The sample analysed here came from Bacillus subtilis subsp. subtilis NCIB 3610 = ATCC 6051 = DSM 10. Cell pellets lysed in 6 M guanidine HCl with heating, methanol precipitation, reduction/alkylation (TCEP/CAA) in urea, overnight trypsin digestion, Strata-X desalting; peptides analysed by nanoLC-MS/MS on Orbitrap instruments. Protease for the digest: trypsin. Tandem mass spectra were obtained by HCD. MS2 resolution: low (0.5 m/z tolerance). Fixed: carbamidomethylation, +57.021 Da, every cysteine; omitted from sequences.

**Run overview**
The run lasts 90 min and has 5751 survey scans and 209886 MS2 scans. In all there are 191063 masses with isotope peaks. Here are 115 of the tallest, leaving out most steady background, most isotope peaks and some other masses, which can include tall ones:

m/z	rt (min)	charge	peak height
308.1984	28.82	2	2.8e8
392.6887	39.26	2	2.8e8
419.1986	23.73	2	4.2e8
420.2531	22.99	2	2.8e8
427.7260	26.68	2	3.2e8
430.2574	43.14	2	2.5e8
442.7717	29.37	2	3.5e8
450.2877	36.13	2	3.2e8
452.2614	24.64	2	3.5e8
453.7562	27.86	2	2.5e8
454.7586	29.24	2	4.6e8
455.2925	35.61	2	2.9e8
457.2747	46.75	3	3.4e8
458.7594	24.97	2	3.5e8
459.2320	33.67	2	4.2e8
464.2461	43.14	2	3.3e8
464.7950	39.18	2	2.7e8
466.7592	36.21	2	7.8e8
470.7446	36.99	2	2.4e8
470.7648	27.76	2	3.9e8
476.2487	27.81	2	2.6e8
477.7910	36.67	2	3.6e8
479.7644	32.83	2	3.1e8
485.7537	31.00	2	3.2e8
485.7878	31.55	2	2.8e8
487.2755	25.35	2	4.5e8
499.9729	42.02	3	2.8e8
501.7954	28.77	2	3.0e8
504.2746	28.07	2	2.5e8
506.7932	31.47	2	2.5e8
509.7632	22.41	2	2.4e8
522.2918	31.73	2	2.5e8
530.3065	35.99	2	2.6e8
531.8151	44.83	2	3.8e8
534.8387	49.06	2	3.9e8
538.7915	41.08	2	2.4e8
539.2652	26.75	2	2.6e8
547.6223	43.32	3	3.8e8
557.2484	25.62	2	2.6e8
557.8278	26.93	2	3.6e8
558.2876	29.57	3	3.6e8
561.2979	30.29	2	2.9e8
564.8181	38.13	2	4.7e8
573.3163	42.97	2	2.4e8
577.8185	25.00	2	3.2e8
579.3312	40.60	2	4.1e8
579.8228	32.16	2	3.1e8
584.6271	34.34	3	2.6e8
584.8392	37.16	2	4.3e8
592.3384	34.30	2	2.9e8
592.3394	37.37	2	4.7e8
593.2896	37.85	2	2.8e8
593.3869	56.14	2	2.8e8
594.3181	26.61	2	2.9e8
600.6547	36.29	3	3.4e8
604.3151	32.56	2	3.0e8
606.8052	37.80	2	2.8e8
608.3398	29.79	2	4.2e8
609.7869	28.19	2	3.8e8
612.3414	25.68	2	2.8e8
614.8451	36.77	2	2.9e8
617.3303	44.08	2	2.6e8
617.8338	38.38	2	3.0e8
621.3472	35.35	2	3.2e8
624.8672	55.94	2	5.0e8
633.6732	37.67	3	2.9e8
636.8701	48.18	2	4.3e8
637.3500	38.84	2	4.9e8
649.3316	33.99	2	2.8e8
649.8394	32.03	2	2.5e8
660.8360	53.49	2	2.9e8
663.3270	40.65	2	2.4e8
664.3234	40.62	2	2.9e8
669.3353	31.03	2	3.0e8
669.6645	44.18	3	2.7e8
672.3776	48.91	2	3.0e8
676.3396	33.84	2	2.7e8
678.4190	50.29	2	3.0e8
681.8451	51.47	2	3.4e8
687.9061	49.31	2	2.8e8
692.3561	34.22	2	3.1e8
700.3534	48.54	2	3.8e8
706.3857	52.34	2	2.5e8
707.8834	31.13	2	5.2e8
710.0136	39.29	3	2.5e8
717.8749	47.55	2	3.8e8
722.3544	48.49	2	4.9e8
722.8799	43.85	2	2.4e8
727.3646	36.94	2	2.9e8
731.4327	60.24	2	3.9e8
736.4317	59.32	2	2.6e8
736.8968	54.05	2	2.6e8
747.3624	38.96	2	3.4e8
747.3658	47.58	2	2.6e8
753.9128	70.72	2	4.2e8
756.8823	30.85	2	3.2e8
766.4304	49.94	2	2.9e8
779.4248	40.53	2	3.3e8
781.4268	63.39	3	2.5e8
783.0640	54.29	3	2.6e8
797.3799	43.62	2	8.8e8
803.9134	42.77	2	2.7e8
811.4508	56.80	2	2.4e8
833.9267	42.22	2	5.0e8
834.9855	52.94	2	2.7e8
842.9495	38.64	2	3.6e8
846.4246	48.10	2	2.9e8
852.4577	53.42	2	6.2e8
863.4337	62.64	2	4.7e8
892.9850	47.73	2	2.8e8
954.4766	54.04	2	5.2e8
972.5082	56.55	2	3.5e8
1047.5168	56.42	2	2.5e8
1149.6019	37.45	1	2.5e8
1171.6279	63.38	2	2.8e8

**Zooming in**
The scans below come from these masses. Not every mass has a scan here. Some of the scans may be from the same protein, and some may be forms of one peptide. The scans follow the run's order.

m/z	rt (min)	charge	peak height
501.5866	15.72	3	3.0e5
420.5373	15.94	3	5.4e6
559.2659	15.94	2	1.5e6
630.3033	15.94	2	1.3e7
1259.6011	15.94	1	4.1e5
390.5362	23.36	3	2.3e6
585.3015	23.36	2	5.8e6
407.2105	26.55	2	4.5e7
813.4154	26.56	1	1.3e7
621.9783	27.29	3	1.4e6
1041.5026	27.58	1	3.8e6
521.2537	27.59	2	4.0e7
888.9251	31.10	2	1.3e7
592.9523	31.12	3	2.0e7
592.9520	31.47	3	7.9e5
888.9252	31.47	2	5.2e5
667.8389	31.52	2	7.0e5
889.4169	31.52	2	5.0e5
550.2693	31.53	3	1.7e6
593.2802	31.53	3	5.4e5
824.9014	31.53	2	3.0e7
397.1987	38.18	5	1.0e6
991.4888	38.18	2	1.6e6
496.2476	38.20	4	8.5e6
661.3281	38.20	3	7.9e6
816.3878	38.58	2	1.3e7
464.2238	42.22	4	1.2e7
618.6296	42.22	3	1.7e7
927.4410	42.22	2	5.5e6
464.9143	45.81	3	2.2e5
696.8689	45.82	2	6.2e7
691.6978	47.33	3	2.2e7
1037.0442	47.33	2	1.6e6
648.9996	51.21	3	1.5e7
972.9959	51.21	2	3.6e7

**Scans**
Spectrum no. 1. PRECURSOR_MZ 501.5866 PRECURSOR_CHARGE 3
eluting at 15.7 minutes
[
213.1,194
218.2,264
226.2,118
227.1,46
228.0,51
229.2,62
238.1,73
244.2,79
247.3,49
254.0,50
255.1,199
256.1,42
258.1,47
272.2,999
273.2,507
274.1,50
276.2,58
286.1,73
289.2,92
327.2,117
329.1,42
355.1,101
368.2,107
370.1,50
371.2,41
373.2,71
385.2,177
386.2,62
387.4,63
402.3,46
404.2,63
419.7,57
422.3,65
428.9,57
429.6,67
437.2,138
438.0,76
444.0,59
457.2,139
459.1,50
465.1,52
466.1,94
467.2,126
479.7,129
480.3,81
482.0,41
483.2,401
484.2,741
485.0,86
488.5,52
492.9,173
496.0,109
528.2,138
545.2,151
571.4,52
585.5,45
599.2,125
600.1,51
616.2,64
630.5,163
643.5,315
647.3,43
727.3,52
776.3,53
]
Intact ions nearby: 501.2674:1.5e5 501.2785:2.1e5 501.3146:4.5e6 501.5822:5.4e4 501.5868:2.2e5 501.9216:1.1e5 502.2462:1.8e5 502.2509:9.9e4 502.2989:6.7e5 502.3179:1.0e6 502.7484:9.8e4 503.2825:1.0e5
ID: SRAADEGRDPSSVR (0.40) or RLEEAKENEADAK (0.30) or none of these (0.30)
The fragments do not clearly separate these candidates.
Peak assignments (top candidate): b2-H2O = 226.2 | b2 = 244.2 | b4-H2O = 368.2 | b8 2+ = 422.3 | y8 2+ = 437.2 | b9 2+ = 479.7 | b5-H2O = 483.2 | b5-NH3 = 484.2 | b5-NH3 isotope = 485.0 | y9-H2O 2+ = 492.9 | prec-H2O 3+ = 496.0 | b10 2+ or y5-NH3 = 528.2 | y5 = 545.2 | y12 2+ or b6 = 630.5

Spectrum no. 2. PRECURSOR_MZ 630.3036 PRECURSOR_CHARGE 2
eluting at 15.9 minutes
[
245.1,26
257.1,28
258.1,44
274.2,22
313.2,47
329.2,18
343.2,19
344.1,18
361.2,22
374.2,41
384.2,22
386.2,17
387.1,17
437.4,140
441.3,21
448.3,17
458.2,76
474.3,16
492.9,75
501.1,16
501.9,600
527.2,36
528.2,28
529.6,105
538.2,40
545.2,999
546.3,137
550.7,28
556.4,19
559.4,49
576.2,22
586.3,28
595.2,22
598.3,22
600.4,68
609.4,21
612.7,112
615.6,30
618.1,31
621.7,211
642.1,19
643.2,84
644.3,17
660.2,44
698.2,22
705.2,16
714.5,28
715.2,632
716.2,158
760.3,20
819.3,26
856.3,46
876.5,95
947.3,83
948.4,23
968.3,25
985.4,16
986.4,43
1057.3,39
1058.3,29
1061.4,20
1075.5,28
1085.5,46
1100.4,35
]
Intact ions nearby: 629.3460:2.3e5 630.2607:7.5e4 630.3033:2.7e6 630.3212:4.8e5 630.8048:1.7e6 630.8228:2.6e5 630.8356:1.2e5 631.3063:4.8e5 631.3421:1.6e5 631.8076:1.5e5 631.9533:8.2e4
ID: AADEGRDPSSVR (0.99)
Peak assignments: y2-NH3 = 257.1 | b3 = 258.1 | y2 = 274.2 | y3 = 361.2 | y8 2+ = 437.4 | y9 2+ = 501.9 | y5-H2O = 527.2 | y5 = 545.2 | y5 isotope = 546.3 | y10 2+ = 559.4 | b6 = 600.4 | y6-NH3 = 643.2 | y6-NH3 isotope = 644.3 | y6 = 660.2 | b7-NH3 = 698.2 | b7 = 715.2 | b7 isotope = 716.2 | b10-H2O = 968.3 | b10 = 986.4 | b11 = 1085.5 | y10-NH3 = 1100.4

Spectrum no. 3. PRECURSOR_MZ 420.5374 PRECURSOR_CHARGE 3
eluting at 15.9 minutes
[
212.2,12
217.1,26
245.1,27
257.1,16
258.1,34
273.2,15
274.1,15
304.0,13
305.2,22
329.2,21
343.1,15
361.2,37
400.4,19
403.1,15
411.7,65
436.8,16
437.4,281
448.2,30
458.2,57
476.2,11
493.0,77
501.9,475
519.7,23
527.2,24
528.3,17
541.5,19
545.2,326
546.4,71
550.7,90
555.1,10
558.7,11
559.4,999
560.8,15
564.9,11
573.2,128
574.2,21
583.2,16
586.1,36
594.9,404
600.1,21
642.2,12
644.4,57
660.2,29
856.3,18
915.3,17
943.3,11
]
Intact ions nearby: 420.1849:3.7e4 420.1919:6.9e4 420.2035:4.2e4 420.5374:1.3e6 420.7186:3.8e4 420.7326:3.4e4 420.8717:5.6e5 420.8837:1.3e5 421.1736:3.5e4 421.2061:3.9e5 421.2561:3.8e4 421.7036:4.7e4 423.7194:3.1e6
Same neutral mass as scan 2, in a different charge state and at about the same time. Shared peaks include that scan's b3, b6, y3, y5, y6, y8 2+, y9 2+ and y10 2+.
ID: AADEGRDPSSVR (0.99)
Peak assignments: b3 = 258.1 | y3 = 361.2 | y8 2+ = 437.4 | y4 = 448.2 | y9 2+ = 501.9 | y5-H2O = 527.2 | y5 = 545.2 | y5 isotope = 546.4 | y10-NH3 2+ or y10-H2O 2+ = 550.7 | y10 2+ = 559.4 | y11 2+ = 594.9 | b6 = 600.1 | y6 = 660.2

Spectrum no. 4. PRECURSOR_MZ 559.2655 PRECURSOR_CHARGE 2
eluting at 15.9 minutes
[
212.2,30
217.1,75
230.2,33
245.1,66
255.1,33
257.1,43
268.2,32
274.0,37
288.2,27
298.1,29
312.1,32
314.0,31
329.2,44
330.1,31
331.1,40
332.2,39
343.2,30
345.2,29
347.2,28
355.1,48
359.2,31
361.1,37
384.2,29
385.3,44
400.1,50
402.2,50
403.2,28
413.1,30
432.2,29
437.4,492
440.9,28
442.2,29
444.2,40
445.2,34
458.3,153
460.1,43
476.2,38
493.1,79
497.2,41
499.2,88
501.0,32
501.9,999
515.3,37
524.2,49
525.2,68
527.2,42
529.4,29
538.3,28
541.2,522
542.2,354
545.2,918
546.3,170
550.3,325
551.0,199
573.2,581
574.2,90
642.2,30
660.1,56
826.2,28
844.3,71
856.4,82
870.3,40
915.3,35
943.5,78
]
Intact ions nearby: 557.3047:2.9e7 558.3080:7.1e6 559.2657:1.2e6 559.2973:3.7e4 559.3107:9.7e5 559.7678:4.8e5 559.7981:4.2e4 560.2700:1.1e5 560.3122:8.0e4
Relative to scan 3, this peptide measures about 142.07 Da lighter. The two peak together, so the shorter may have broken off the longer in the ion source. Recurring here: scan 3's y3, y5, y8 2+ and y9 2+. Moved by the same mass: that scan's b6 to 458.3 (b4 here).
ID: DEGRDPSSVR (0.99)
Peak assignments: a2 = 217.1 | b2 = 245.1 | y2-NH3 = 257.1 | y3-H2O = 343.2 | y3 = 361.1 | y8 2+ = 437.4 | b4 = 458.3 | y9 2+ = 501.9 | y5-H2O = 527.2 | y5 = 545.2 | y5 isotope = 546.3 | prec-H2O 2+ = 550.3 | b5 = 573.2 | b5 isotope = 574.2 | b8-H2O = 826.2 | b8 = 844.3 | y8-NH3 = 856.4 | b9 = 943.5

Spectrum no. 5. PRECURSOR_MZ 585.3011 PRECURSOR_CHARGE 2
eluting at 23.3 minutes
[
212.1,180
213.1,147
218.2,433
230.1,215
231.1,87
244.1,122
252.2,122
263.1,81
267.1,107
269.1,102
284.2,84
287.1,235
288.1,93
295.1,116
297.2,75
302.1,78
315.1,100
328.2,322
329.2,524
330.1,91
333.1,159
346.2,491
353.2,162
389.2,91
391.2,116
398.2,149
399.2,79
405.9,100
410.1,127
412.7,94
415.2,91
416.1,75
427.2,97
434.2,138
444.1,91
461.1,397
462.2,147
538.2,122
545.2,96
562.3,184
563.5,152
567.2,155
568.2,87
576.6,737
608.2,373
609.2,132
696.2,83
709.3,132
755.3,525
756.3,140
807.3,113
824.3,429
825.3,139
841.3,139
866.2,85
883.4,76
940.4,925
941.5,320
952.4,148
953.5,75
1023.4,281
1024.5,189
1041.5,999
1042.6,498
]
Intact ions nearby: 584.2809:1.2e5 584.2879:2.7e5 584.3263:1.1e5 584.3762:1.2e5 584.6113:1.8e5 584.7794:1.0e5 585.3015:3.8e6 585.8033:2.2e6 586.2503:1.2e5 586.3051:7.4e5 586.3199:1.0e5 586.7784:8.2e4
ID: KTGQFFDQAK (0.99)
Peak assignments: b2-H2O = 212.1 | y2 = 218.2 | b2 = 230.1 | b3-H2O = 269.1 | b3 = 287.1 | y3-H2O = 328.2 | y3-NH3 = 329.2 | y3 = 346.2 | b4-NH3 = 398.2 | b4 = 415.2 | y4-NH3 = 444.1 | y4 = 461.1 | y4 isotope = 462.2 | b5-NH3 = 545.2 | b5 = 562.3 | prec-H2O 2+ = 576.6 | y5 = 608.2 | y5 isotope = 609.2 | b6 = 709.3 | y6 = 755.3 | y6 isotope = 756.3 | b7-NH3 = 807.3 | b7 = 824.3 | b7 isotope = 825.3 | y7 = 883.4 | y8 = 940.4 | y8 isotope = 941.5 | b8 = 952.4 | b8 isotope = 953.5 | b9 = 1023.4 | b9 isotope = 1024.5 | y9 = 1041.5 | y9 isotope = 1042.6

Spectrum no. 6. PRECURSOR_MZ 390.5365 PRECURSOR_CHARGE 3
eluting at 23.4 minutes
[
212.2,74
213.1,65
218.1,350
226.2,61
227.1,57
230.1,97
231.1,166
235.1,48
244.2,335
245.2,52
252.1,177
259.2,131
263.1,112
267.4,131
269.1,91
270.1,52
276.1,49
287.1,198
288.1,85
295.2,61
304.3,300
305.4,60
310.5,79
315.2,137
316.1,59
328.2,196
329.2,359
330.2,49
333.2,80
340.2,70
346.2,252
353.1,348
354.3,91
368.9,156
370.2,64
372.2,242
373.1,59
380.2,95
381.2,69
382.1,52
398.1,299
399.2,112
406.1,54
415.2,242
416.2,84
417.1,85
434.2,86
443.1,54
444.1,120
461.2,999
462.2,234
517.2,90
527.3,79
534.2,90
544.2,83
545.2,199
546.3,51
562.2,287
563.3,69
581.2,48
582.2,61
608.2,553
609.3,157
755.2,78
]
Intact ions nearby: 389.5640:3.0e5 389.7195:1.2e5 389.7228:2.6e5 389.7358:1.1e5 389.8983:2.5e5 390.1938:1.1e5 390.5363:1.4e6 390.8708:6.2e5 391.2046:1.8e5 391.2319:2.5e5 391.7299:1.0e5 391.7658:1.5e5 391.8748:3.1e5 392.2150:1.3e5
Same neutral mass as scan 5, at another charge and at about the same time. Shared peaks include that scan's b3, b4, b5, y2, y3, y4, y5 and y6.
ID: KTGQFFDQAK (0.99)
Peak assignments: b2-H2O = 212.2 | y2 = 218.1 | b2 = 230.1 | y4 2+ = 231.1 | a3 = 259.2 | b3-H2O = 269.1 | b3 = 287.1 | y3 = 346.2 | b4-NH3 = 398.1 | b4-NH3 isotope = 399.2 | b4 = 415.2 | b4 isotope = 416.2 | y4-H2O = 443.1 | y4 = 461.2 | y4 isotope = 462.2 | b5 = 562.2 | b5 isotope = 563.3 | y5 = 608.2 | y5 isotope = 609.3 | y6 = 755.2

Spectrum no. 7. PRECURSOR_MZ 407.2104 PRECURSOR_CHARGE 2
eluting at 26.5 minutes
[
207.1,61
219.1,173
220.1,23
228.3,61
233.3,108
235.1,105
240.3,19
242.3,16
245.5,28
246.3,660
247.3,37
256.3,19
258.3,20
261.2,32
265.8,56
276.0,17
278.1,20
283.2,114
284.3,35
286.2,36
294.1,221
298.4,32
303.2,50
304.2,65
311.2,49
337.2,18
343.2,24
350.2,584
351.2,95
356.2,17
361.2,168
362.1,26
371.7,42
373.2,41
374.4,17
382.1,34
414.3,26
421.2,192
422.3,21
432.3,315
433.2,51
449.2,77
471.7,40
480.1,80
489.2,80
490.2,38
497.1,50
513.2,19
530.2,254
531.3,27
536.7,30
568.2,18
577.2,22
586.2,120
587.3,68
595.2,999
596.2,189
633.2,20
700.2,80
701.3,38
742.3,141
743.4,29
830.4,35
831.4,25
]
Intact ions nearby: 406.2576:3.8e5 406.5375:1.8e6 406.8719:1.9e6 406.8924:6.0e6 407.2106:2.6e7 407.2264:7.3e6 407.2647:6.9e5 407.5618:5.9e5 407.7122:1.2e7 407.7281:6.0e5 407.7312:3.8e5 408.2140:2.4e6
ID: AFYADVK (0.99)
Peak assignments: b2 = 219.1 | y2-H2O = 228.3 | y2 = 246.3 | y3-H2O = 343.2 | y3 = 361.2 | y3 isotope = 362.1 | b3 = 382.1 | y4-H2O = 414.3 | y4 = 432.3 | y4 isotope = 433.2 | b5 = 568.2 | y5-H2O = 577.2 | y5 = 595.2 | y5 isotope = 596.2 | y6 = 742.3 | y6 isotope = 743.4

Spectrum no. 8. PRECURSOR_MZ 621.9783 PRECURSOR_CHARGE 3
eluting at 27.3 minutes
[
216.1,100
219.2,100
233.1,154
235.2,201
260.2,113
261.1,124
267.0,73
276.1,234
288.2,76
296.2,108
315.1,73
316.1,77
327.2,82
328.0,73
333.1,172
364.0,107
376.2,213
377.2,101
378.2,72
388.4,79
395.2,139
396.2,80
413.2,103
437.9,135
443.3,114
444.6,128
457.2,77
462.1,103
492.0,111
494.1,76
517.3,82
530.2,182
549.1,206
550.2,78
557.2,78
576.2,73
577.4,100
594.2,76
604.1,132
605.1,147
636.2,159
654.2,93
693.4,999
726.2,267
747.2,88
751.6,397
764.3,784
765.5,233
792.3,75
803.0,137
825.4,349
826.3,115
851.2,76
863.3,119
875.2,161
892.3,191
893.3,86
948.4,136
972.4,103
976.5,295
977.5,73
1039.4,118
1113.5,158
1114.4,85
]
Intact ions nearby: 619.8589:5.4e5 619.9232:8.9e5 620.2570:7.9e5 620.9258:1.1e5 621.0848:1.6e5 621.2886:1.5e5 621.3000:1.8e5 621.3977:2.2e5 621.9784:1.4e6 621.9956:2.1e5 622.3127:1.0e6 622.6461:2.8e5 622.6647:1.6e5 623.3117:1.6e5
ID: SKQGEPVVFQAGSSETGR (0.99)
Peak assignments: b2 = 216.1 | y3-H2O = 315.1 | y3 = 333.1 | b8 2+ = 413.2 | y4 = 462.1 | b5 = 530.2 | y5 = 549.1 | y5 isotope = 550.2 | b11-H2O 2+ = 577.4 | y6 = 636.2 | b7 = 726.2 | y8-NH3 = 747.2 | y8 = 764.3 | b8 = 825.4 | b8 isotope = 826.3 | y9 = 892.3 | y9 isotope = 893.3 | b9 = 972.4 | y10 = 1039.4

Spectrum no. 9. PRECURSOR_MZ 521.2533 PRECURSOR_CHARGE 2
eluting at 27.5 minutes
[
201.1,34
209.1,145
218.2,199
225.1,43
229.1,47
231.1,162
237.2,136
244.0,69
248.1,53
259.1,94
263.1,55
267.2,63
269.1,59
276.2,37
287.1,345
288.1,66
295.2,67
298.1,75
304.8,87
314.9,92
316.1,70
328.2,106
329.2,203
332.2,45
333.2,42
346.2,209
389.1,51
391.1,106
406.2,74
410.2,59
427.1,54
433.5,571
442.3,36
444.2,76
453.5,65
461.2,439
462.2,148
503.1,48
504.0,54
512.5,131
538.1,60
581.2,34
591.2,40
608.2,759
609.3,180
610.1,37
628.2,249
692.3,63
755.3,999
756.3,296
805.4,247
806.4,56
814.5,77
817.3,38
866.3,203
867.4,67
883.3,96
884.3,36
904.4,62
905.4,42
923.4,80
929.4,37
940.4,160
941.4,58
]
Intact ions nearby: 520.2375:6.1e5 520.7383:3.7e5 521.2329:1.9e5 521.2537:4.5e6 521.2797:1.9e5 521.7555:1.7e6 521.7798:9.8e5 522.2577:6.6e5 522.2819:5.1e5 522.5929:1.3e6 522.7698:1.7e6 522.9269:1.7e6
Compared with scan 5, this peptide measures about 128.10 Da lighter. The peaks in common include scan 5's y2, y3, y4, y5, y6, y7 and y8. Shifted by that mass: scan 5's b4 to 287.1 (b3 here), b6 to 581.2 (b5 here).
ID: TGQFFDQAK (0.99)
Peak assignments: y2-NH3 = 201.1 | y2 = 218.2 | y4 2+ = 231.1 | a3 = 259.1 | b3-H2O = 269.1 | b3 = 287.1 | y5 2+ = 304.8 | y3-H2O = 328.2 | y3-NH3 = 329.2 | y3 = 346.2 | a4 = 406.2 | y7 2+ = 442.3 | y4-NH3 = 444.2 | y4 = 461.2 | y4 isotope = 462.2 | prec-H2O 2+ = 512.5 | b5 = 581.2 | y5-NH3 = 591.2 | y5 = 608.2 | y5 isotope = 609.3 | y6 = 755.3 | y6 isotope = 756.3 | y7-NH3 = 866.3 | y7 = 883.3 | y7 isotope = 884.3 | y8-NH3 = 923.4 | y8 = 940.4 | y8 isotope = 941.4

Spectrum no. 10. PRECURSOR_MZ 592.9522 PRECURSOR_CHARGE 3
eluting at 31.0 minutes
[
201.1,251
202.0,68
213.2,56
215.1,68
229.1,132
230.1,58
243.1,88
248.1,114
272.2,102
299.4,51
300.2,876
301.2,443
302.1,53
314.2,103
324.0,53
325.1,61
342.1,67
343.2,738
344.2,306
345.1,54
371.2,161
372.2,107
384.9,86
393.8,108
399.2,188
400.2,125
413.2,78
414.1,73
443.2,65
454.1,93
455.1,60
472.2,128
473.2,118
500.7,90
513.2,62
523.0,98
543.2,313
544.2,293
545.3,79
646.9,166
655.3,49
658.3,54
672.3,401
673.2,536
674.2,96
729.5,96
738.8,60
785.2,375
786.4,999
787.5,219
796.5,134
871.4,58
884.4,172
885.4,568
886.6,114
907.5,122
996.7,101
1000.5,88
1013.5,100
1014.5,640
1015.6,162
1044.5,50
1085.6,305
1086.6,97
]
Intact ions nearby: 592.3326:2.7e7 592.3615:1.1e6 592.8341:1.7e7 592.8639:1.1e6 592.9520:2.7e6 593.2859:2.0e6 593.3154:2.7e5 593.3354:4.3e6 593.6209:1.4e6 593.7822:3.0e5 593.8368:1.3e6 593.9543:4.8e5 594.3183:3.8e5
ID: NADAIFTHSNSLEETK (0.90)
Peak assignments: y2 = 248.1 | y8 2+ = 454.1 | y9 2+ = 523.0 | y11 2+ = 646.9 | y13 2+ = 738.8 | y14 2+ = 796.5 | y8 = 907.5 | y9 = 1044.5

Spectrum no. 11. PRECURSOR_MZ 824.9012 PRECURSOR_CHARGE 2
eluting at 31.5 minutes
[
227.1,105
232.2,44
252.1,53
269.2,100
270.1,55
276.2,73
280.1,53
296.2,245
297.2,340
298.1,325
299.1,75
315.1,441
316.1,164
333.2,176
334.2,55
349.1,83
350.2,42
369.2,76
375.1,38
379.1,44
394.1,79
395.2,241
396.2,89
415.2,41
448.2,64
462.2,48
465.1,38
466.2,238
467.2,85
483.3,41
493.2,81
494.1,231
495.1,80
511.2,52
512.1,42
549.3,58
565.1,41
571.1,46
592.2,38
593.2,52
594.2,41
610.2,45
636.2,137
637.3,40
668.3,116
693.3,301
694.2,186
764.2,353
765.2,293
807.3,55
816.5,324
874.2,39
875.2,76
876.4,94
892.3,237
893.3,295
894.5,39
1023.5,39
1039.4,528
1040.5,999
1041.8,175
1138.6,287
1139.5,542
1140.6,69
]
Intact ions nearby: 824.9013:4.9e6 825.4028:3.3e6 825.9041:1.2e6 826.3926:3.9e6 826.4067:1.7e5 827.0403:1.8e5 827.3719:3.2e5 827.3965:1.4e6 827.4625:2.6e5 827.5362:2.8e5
Against scan 8, this peptide measures about 215.13 Da lighter. Recurring here: scan 8's y3, y4, y5, y6, y8, y9 and y10. Moved by the same mass: that scan's b5 to 315.1 (b3 here), b7 to 511.2 (b5 here), b8 to 610.2 (b6 here).
ID: QGEPVVFQAGSSETGR (0.99)
Peak assignments: y2 = 232.2 | b3-H2O = 297.2 | b3 = 315.1 | y3 = 333.2 | b4-H2O = 394.1 | b4-NH3 = 395.2 | b4-NH3 isotope = 396.2 | y4 = 462.2 | a5 = 483.3 | b5-H2O = 493.2 | b5-NH3 = 494.1 | b5-NH3 isotope = 495.1 | b5 = 511.2 | y5 = 549.3 | b6-H2O = 592.2 | b6-NH3 = 593.2 | b6 = 610.2 | y6 = 636.2 | y6 isotope = 637.3 | y13 2+ = 668.3 | y7 = 693.3 | y8 = 764.2 | y9 = 892.3 | y10 = 1039.4 | y11 = 1138.6

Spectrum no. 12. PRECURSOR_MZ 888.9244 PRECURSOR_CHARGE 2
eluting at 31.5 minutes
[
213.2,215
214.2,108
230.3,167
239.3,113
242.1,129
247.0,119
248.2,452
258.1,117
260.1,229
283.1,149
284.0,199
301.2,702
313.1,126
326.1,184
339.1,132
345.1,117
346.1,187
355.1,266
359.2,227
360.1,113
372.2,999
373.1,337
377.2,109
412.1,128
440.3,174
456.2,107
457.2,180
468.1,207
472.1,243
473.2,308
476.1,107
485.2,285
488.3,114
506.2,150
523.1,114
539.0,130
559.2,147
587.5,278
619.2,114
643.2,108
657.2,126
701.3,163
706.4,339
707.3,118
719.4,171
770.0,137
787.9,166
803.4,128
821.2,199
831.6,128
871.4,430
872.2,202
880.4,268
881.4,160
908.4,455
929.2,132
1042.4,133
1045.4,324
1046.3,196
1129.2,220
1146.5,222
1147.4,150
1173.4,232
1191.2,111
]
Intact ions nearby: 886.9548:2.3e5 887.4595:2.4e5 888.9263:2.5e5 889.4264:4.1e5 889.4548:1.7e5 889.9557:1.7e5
ID: NADAIFTHSNSLEETK (0.99)
Peak assignments: y2 = 248.2 | b3-H2O = 283.1 | b3 = 301.2 | b4-NH3 = 355.1 | y3-H2O = 359.2 | b4 = 372.2 | b4 isotope = 373.1 | y3 = 377.2 | a5 = 457.2 | b5 = 485.2 | y4-H2O = 488.3 | y4 = 506.2 | y6 = 706.4 | y6 isotope = 707.3 | y7-NH3 = 803.4

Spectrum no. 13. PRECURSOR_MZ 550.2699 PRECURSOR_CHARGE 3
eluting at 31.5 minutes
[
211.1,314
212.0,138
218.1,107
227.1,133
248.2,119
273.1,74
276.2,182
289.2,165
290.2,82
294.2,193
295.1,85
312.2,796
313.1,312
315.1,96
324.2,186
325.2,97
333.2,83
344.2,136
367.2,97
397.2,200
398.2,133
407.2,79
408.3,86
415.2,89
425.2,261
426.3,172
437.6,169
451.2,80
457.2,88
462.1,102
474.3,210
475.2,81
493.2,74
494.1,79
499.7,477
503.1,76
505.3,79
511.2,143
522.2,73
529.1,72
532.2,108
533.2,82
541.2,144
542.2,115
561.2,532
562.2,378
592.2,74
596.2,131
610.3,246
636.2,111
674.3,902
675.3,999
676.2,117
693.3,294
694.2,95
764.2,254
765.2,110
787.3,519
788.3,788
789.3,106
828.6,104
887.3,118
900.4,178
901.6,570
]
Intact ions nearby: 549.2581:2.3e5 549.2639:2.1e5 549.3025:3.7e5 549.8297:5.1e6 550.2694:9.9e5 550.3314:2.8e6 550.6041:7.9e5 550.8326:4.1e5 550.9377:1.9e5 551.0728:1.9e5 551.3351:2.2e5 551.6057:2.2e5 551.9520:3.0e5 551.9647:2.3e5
The same neutral mass as scan 11, at another charge and at about the same time. Shared peaks include that scan's b3, b5, b6, y3, y4, y6, y7 and y8.
ID: QGEPVVFQAGSSETGR (0.99)
Peak assignments: b3 = 315.1 | y3 = 333.2 | y4 = 462.1 | b5-H2O = 493.2 | b5-NH3 = 494.1 | b5 = 511.2 | y5-NH3 = 532.2 | b6-H2O = 592.2 | b6 = 610.3 | y6 = 636.2 | y7 = 693.3 | y7 isotope = 694.2 | y8 = 764.2 | y8 isotope = 765.2

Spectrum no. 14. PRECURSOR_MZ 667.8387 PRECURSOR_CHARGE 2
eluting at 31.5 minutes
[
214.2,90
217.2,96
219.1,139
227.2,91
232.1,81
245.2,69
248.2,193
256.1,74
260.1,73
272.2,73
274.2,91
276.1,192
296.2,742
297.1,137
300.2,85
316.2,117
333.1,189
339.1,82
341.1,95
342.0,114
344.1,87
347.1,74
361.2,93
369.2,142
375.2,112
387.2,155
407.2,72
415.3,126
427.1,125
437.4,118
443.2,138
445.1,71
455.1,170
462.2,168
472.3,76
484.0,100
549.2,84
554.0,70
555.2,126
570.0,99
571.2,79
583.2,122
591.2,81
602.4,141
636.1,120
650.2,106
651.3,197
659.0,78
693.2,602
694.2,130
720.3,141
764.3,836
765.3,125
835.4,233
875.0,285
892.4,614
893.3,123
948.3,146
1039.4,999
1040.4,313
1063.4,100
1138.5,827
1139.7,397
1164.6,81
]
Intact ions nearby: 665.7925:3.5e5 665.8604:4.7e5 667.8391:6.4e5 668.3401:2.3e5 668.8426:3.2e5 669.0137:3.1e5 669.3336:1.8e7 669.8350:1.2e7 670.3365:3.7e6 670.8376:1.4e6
Compared with scan 11, this peptide measures about 314.12 Da lighter. The two peak together, so the shorter may have broken off the longer in the ion source. The peaks in common include that scan's y4, y5, y6, y7, y8, y9, y10 and y11. Shifted by that mass: scan 11's b6 to 296.2 (b3 here).
ID: PVVFQAGSSETGR (0.99)
Peak assignments: y2 = 232.1 | b3 = 296.2 | y3 = 333.1 | y7 2+ = 347.1 | a4 = 415.3 | b4 = 443.2 | y4-NH3 = 445.1 | y4 = 462.2 | y5 = 549.2 | y11 2+ = 570.0 | y6 = 636.1 | prec-H2O 2+ = 659.0 | y7 = 693.2 | y7 isotope = 694.2 | y8 = 764.3 | y8 isotope = 765.3 | y9 = 892.4 | y9 isotope = 893.3 | y10 = 1039.4 | y10 isotope = 1040.4 | y11 = 1138.5 | y11 isotope = 1139.7

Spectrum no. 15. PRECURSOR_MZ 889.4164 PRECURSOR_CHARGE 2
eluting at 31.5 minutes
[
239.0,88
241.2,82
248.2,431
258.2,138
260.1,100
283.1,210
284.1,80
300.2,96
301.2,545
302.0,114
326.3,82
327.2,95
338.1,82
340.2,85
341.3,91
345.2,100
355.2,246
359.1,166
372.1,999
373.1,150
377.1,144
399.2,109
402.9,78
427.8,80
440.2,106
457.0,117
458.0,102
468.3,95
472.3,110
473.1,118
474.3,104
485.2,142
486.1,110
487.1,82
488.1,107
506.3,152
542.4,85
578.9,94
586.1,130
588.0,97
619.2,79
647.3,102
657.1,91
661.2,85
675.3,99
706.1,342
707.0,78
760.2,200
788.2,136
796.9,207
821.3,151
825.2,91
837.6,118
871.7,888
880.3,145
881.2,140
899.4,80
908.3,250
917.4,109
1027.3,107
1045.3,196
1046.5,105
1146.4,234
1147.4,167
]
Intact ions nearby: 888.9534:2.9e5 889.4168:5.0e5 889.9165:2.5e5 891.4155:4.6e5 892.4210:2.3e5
Compared with scan 10, this peptide measures about 0.98 Da heavier. Shared peaks include that scan's y2, y11 2+ and y14 2+.
ID: NADAIFTHSN[Deamidated]SLEETK (0.98)
Peak assignments: y2 = 248.2 | b3-H2O = 283.1 | b3 = 301.2 | b4-NH3 = 355.2 | y3-H2O = 359.1 | b4 = 372.1 | b4 isotope = 373.1 | y3 = 377.1 | b5-NH3 = 468.3 | b5 = 485.2 | y4 = 506.3 | y5 = 619.2 | y11 2+ = 647.3 | y6 = 706.1 | y6 isotope = 707.0 | y14 2+ = 796.9 | y7 = 821.3 | prec-H2O 2+ = 880.3 | y8 = 908.3 | y9 = 1045.3 | y9 isotope = 1046.5 | y10 = 1146.4 | y10 isotope = 1147.4

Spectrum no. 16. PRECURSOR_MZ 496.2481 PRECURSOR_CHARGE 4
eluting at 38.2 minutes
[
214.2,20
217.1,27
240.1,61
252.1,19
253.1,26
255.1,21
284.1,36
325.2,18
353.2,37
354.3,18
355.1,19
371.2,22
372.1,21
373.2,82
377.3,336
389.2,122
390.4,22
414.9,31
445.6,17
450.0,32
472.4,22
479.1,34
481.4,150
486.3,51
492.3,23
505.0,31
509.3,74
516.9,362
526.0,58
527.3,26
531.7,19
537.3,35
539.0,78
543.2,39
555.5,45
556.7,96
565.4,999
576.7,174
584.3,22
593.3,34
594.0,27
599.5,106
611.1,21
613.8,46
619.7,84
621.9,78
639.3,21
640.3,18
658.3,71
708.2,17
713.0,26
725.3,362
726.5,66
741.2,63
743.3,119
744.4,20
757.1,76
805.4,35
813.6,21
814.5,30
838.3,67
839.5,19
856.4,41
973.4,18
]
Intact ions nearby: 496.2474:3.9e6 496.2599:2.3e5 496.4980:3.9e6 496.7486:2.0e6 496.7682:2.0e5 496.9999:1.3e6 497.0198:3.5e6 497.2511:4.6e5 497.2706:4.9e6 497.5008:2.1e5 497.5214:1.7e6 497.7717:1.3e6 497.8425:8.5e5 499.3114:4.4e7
ID: GLWNSWEHDAFIHNKK (0.90)
Peak assignments: y3 = 389.2 | y3 isotope = 390.4 | y4-NH3 = 509.3 | y9 2+ = 555.5 | y10 2+ = 619.7 | y5 = 639.3 | y11 2+ = 713.0 | y13 2+ = 813.6 | b7-NH3 = 856.4

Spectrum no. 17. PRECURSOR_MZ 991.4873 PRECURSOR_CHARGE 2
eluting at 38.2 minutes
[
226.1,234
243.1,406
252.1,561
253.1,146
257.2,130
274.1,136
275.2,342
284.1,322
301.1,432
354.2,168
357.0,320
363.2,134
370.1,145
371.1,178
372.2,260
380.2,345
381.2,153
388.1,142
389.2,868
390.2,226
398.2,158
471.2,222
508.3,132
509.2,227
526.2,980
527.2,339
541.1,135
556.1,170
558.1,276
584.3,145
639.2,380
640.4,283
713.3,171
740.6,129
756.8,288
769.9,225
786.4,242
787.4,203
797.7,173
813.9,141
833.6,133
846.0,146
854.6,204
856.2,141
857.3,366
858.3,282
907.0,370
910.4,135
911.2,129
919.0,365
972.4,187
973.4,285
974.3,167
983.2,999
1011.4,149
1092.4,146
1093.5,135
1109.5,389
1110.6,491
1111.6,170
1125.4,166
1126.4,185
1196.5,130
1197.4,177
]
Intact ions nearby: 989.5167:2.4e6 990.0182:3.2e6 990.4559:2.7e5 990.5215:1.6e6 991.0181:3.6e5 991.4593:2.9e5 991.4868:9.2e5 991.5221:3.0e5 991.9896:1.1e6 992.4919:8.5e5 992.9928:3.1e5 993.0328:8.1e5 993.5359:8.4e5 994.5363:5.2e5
ID: GLWNSWEHDAFIHNKK (0.99)
Peak assignments: y2-H2O = 257.2 | y2 = 275.2 | b3 = 357.0 | y3-H2O = 371.1 | y3 = 389.2 | y3 isotope = 390.2 | b4 = 471.2 | y4-H2O = 508.3 | y4-NH3 = 509.2 | y4 = 526.2 | y4 isotope = 527.2 | b5-NH3 = 541.1 | b5 = 558.1 | y5 = 639.2 | y6 = 786.4 | b7-NH3 = 856.2 | y7 = 857.3 | y8 = 972.4 | prec-NH3 2+ = 983.2 | y9 = 1109.5 | b9 = 1125.4 | b10 = 1196.5

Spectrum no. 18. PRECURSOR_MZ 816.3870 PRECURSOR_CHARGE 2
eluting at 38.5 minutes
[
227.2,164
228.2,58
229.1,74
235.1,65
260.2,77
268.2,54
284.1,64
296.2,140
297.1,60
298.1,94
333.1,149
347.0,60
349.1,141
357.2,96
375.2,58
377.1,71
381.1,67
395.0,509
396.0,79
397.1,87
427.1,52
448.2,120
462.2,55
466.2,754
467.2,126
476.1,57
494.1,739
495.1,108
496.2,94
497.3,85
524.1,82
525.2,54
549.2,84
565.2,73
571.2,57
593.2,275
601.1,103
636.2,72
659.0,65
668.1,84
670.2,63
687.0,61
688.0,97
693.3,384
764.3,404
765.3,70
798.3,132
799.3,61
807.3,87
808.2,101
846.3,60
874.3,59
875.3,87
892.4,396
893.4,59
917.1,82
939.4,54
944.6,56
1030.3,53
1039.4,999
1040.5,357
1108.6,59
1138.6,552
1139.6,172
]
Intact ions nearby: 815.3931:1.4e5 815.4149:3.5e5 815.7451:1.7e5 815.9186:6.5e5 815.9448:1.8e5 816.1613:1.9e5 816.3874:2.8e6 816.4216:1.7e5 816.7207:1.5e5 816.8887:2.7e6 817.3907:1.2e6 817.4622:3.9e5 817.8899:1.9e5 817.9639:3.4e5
Compared with scan 11, this peptide measures about 17.03 Da lighter. Recurring here: that scan's y5, y6, y7, y8, y9, y10, y11 and y13 2+. Moved by the same mass: that scan's b3 to 298.1, b5 to 494.1, b6 to 593.2.
ID: [Gln->pyro-Glu]-QGEPVVFQAGSSETGR (0.99)
Peak assignments: b3 = 298.1 | y3 = 333.1 | b4-H2O = 377.1 | b4 = 395.0 | b4 isotope = 396.0 | y4 = 462.2 | a5 = 466.2 | b5-H2O = 476.1 | b5 = 494.1 | b5 isotope = 495.1 | y5 = 549.2 | a6 = 565.2 | b6 = 593.2 | y6 = 636.2 | y13 2+ = 668.1 | y7 = 693.3 | y8 = 764.3 | y8 isotope = 765.3 | prec-H2O 2+ = 807.3 | y9-H2O = 874.3 | y9-NH3 = 875.3 | y9 = 892.4 | y9 isotope = 893.4 | b9 = 939.4 | y10 = 1039.4 | y10 isotope = 1040.5 | y11 = 1138.6 | y11 isotope = 1139.6

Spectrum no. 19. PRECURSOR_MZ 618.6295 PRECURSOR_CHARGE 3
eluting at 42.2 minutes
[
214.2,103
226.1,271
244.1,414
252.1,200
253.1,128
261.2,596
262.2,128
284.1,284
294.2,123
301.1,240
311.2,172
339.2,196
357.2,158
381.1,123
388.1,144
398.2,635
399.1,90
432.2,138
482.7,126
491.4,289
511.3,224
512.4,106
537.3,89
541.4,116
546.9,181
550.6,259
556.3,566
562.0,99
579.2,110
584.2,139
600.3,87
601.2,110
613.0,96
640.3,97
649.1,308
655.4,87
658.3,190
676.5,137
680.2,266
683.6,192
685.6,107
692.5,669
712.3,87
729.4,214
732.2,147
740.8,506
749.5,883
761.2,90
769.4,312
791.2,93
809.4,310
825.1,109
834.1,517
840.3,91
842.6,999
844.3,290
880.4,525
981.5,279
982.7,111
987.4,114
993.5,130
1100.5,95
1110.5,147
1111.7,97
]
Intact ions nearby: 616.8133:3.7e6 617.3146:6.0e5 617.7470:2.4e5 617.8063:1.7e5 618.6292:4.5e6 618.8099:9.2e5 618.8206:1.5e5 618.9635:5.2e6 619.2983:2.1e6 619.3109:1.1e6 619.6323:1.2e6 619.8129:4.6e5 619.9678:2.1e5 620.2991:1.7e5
Compared with scan 17, this peptide measures about 128.09 Da lighter. Recurring here: scan 17's b3. Shifted by that mass: that scan's y3 to 261.2 (y2 here), y4 to 398.2 (y3 here), y5 to 511.3 (y4 here), y6 to 658.3 (y5 here), y7 to 729.4 (y6 here).
ID: GLWNSWEHDAFIHNK (0.99)
Peak assignments: y2-NH3 = 244.1 | y2 = 261.2 | b3-H2O = 339.2 | b3 = 357.2 | y3-NH3 = 381.1 | y3 = 398.2 | y3 isotope = 399.1 | y8 2+ = 491.4 | y4 = 511.3 | y10 2+ = 649.1 | y5 = 658.3 | y11 2+ = 692.5 | y6 = 729.4 | y12 2+ = 749.5 | y13 2+ = 842.6 | y7 = 844.3 | y8 = 981.5 | y8 isotope = 982.7 | y9 = 1110.5

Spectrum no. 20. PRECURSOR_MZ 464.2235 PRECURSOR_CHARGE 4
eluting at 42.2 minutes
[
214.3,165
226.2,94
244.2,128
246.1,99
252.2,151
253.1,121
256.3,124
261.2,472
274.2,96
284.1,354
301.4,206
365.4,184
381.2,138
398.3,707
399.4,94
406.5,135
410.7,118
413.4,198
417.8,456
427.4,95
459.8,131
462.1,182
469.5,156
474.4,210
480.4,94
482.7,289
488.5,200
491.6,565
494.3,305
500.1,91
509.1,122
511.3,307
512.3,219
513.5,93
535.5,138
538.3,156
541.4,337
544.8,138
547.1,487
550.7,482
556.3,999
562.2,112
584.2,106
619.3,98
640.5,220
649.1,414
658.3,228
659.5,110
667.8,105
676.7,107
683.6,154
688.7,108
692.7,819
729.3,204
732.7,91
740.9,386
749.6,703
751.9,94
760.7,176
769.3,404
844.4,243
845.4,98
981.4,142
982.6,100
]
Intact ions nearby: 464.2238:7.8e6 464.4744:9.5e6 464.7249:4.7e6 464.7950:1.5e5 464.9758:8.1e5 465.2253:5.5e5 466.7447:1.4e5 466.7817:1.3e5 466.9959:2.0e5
Same neutral mass as scan 19, in a different charge state and at about the same time. Shared peaks include scan 19's y4, y5, y6, y7, y8 2+, y10 2+, y11 2+ and y12 2+.
ID: GLWNSWEHDAFIHNK (0.99)
Peak assignments: y4 2+ = 256.3 | y2 = 261.2 | y3 = 398.3 | y3 isotope = 399.4 | prec-H2O 4+ = 459.8 | y8 2+ = 491.6 | y4 = 511.3 | y10 2+ = 649.1 | y5 = 658.3 | y11 2+ = 692.7 | y6 = 729.3 | y12 2+ = 749.6 | y7 = 844.4 | y7 isotope = 845.4

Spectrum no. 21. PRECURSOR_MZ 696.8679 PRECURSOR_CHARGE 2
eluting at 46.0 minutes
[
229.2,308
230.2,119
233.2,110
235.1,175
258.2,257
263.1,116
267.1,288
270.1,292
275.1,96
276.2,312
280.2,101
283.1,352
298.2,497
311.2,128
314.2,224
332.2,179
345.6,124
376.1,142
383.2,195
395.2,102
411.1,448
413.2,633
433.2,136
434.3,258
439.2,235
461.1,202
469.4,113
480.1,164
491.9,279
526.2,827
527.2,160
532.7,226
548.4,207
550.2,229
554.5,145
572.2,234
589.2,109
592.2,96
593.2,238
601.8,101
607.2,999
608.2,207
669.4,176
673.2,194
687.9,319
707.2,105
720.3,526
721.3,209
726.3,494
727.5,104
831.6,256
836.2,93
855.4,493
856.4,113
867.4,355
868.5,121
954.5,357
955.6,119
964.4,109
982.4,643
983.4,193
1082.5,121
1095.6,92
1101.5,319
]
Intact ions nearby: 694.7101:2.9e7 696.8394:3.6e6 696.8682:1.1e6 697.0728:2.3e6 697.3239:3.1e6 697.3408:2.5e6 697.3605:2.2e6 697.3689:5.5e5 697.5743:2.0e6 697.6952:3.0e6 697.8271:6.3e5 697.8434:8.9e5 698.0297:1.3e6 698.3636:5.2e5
ID: YFQVEGPLNIGR (0.99)
Peak assignments: a2 = 283.1 | b2 = 311.2 | a3 = 411.1 | b3 = 439.2 | y5 = 572.2 | y6 = 669.4 | prec-H2O 2+ = 687.9 | b6-NH3 = 707.2 | y7 = 726.3 | y8 = 855.4 | y8 isotope = 856.4 | y9 = 954.5 | y9 isotope = 955.6 | y10 = 1082.5

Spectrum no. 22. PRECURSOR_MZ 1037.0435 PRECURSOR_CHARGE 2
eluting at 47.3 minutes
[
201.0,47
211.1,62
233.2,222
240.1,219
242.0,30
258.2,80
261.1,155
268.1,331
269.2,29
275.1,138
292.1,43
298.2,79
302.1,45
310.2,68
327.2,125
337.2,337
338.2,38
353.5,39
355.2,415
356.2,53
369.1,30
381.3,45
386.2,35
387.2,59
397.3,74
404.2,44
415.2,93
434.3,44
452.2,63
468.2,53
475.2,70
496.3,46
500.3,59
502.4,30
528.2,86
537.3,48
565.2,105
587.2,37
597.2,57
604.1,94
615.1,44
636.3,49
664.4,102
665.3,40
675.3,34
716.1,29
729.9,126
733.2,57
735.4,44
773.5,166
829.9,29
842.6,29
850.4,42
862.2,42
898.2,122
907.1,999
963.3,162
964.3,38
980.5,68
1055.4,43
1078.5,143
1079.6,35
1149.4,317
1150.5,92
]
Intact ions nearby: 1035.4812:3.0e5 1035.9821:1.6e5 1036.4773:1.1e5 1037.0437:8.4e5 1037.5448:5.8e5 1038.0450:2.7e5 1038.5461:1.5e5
ID: IFPGISPIVADTEEEAEKK (0.99)
Peak assignments: a2 = 233.2 | y2-NH3 = 258.2 | b2 = 261.1 | y2 = 275.1 | y3-H2O = 386.2 | b4-H2O = 397.3 | y3 = 404.2 | b4 = 415.2 | y4 = 475.2 | a5 = 500.3 | b5 = 528.2 | b6-H2O = 597.2 | y13 2+ = 729.9 | y6 = 733.2 | y14 2+ = 773.5 | y15 2+ = 829.9 | y7 = 862.2 | y17-H2O 2+ = 898.2 | y17 2+ = 907.1 | y8 = 963.3 | y8 isotope = 964.3 | y18 2+ = 980.5 | y9 = 1078.5 | y9 isotope = 1079.6 | y10 = 1149.4 | y10 isotope = 1150.5

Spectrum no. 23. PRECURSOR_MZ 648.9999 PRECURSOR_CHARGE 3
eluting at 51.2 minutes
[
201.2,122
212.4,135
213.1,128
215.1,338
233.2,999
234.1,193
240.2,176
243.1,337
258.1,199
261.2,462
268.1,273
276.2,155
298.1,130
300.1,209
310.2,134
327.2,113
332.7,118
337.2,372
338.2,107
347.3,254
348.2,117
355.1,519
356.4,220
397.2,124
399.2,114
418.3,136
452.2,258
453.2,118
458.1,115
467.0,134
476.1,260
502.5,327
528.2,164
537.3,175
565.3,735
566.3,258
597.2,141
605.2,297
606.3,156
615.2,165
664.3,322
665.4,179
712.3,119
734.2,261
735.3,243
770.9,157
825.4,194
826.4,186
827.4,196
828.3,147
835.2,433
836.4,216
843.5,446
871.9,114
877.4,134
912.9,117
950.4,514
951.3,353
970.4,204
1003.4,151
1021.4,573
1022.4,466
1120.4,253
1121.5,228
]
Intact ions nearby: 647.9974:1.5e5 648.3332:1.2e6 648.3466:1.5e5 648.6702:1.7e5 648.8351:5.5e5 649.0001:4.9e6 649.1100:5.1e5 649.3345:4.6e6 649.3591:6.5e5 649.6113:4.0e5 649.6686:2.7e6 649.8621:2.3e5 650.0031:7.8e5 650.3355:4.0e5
Against scan 22, the neutral mass is about 128.09 Da lighter. Shared peaks include scan 22's b2 and b5. Shifted by that mass: that scan's y3 to 276.2 (y2 here), y4 to 347.3 (y3 here), y6 to 605.2 (y5 here), y7 to 734.2 (y6 here), y8 to 835.2 (y7 here).
ID: IFPGISPIVADTEEEAEK (0.99)
Peak assignments: a2 = 233.2 | b2-H2O = 243.1 | y2-H2O = 258.1 | b2 = 261.2 | y2 = 276.2 | y3 = 347.3 | b4-H2O = 397.2 | y7 2+ = 418.3 | y4-H2O = 458.1 | y4 = 476.1 | b5 = 528.2 | b6-H2O or b12-H2O 2+ = 597.2 | y5 = 605.2 | b6 = 615.2 | b7 = 712.3 | y6 = 734.2 | b8 = 825.4 | y7 = 835.2 | y7 isotope = 836.4 | y8 = 950.4 | y8 isotope = 951.3 | y9-H2O = 1003.4 | y9 = 1021.4 | y9 isotope = 1022.4 | y10 = 1120.4

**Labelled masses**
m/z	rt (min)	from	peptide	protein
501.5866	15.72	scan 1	SRAADEGRDPSSVR (only a guess)	cmoJ, if the peptide is right
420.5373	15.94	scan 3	AADEGRDPSSVR	cmoJ
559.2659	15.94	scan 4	DEGRDPSSVR	cmoJ
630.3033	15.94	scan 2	AADEGRDPSSVR	cmoJ
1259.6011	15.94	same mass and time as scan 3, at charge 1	AADEGRDPSSVR	cmoJ
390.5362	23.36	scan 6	KTGQFFDQAK	cmoJ
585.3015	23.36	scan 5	KTGQFFDQAK	cmoJ
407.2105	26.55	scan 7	AFYADVK	cmoJ
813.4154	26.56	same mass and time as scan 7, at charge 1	AFYADVK	cmoJ
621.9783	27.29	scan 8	SKQGEPVVFQAGSSETGR	cmoJ
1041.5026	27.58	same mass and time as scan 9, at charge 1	TGQFFDQAK	cmoJ
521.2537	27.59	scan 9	TGQFFDQAK	cmoJ
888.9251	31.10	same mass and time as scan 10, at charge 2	NADAIFTHSNSLEETK	cmoJ
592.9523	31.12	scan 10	NADAIFTHSNSLEETK	cmoJ
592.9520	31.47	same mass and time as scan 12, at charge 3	NADAIFTHSNSLEETK	cmoJ
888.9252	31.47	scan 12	NADAIFTHSNSLEETK	cmoJ
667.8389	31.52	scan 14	PVVFQAGSSETGR	cmoJ
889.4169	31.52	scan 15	NADAIFTHSN[Deamidated]SLEETK	cmoJ
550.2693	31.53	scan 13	QGEPVVFQAGSSETGR	cmoJ
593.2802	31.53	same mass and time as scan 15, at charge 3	NADAIFTHSN[Deamidated]SLEETK	cmoJ
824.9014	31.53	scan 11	QGEPVVFQAGSSETGR	cmoJ
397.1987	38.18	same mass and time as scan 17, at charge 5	GLWNSWEHDAFIHNKK	cmoJ
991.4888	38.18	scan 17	GLWNSWEHDAFIHNKK	cmoJ
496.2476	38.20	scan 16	GLWNSWEHDAFIHNKK	cmoJ
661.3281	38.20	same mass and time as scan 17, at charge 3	GLWNSWEHDAFIHNKK	cmoJ
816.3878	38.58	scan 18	[Gln->pyro-Glu]-QGEPVVFQAGSSETGR	cmoJ
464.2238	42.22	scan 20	GLWNSWEHDAFIHNK	cmoJ
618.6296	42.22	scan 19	GLWNSWEHDAFIHNK	cmoJ
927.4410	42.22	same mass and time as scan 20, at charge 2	GLWNSWEHDAFIHNK	cmoJ
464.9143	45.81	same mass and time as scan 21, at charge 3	YFQVEGPLNIGR	cmoJ
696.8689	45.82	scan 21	YFQVEGPLNIGR	cmoJ
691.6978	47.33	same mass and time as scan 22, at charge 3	IFPGISPIVADTEEEAEKK	cmoJ
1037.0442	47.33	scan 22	IFPGISPIVADTEEEAEKK	cmoJ
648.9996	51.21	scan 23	IFPGISPIVADTEEEAEK	cmoJ
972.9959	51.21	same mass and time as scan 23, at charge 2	IFPGISPIVADTEEEAEK	cmoJ

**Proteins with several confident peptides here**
- Scans 2, 3, 4, 5, 6, 7, 8, 9, 10, 11, 12, 13, 14, 15, 16, 17, 18, 19, 20, 21, 22 and 23: 14 peptides of N-acetyl-S-alkylcysteine sulfoxide monooxygenase (cmoJ, O34974). These scans cover residues 161-185, 195-224, 230-252 and 255-285 of its 442 residues. Scan 1 may belong here too.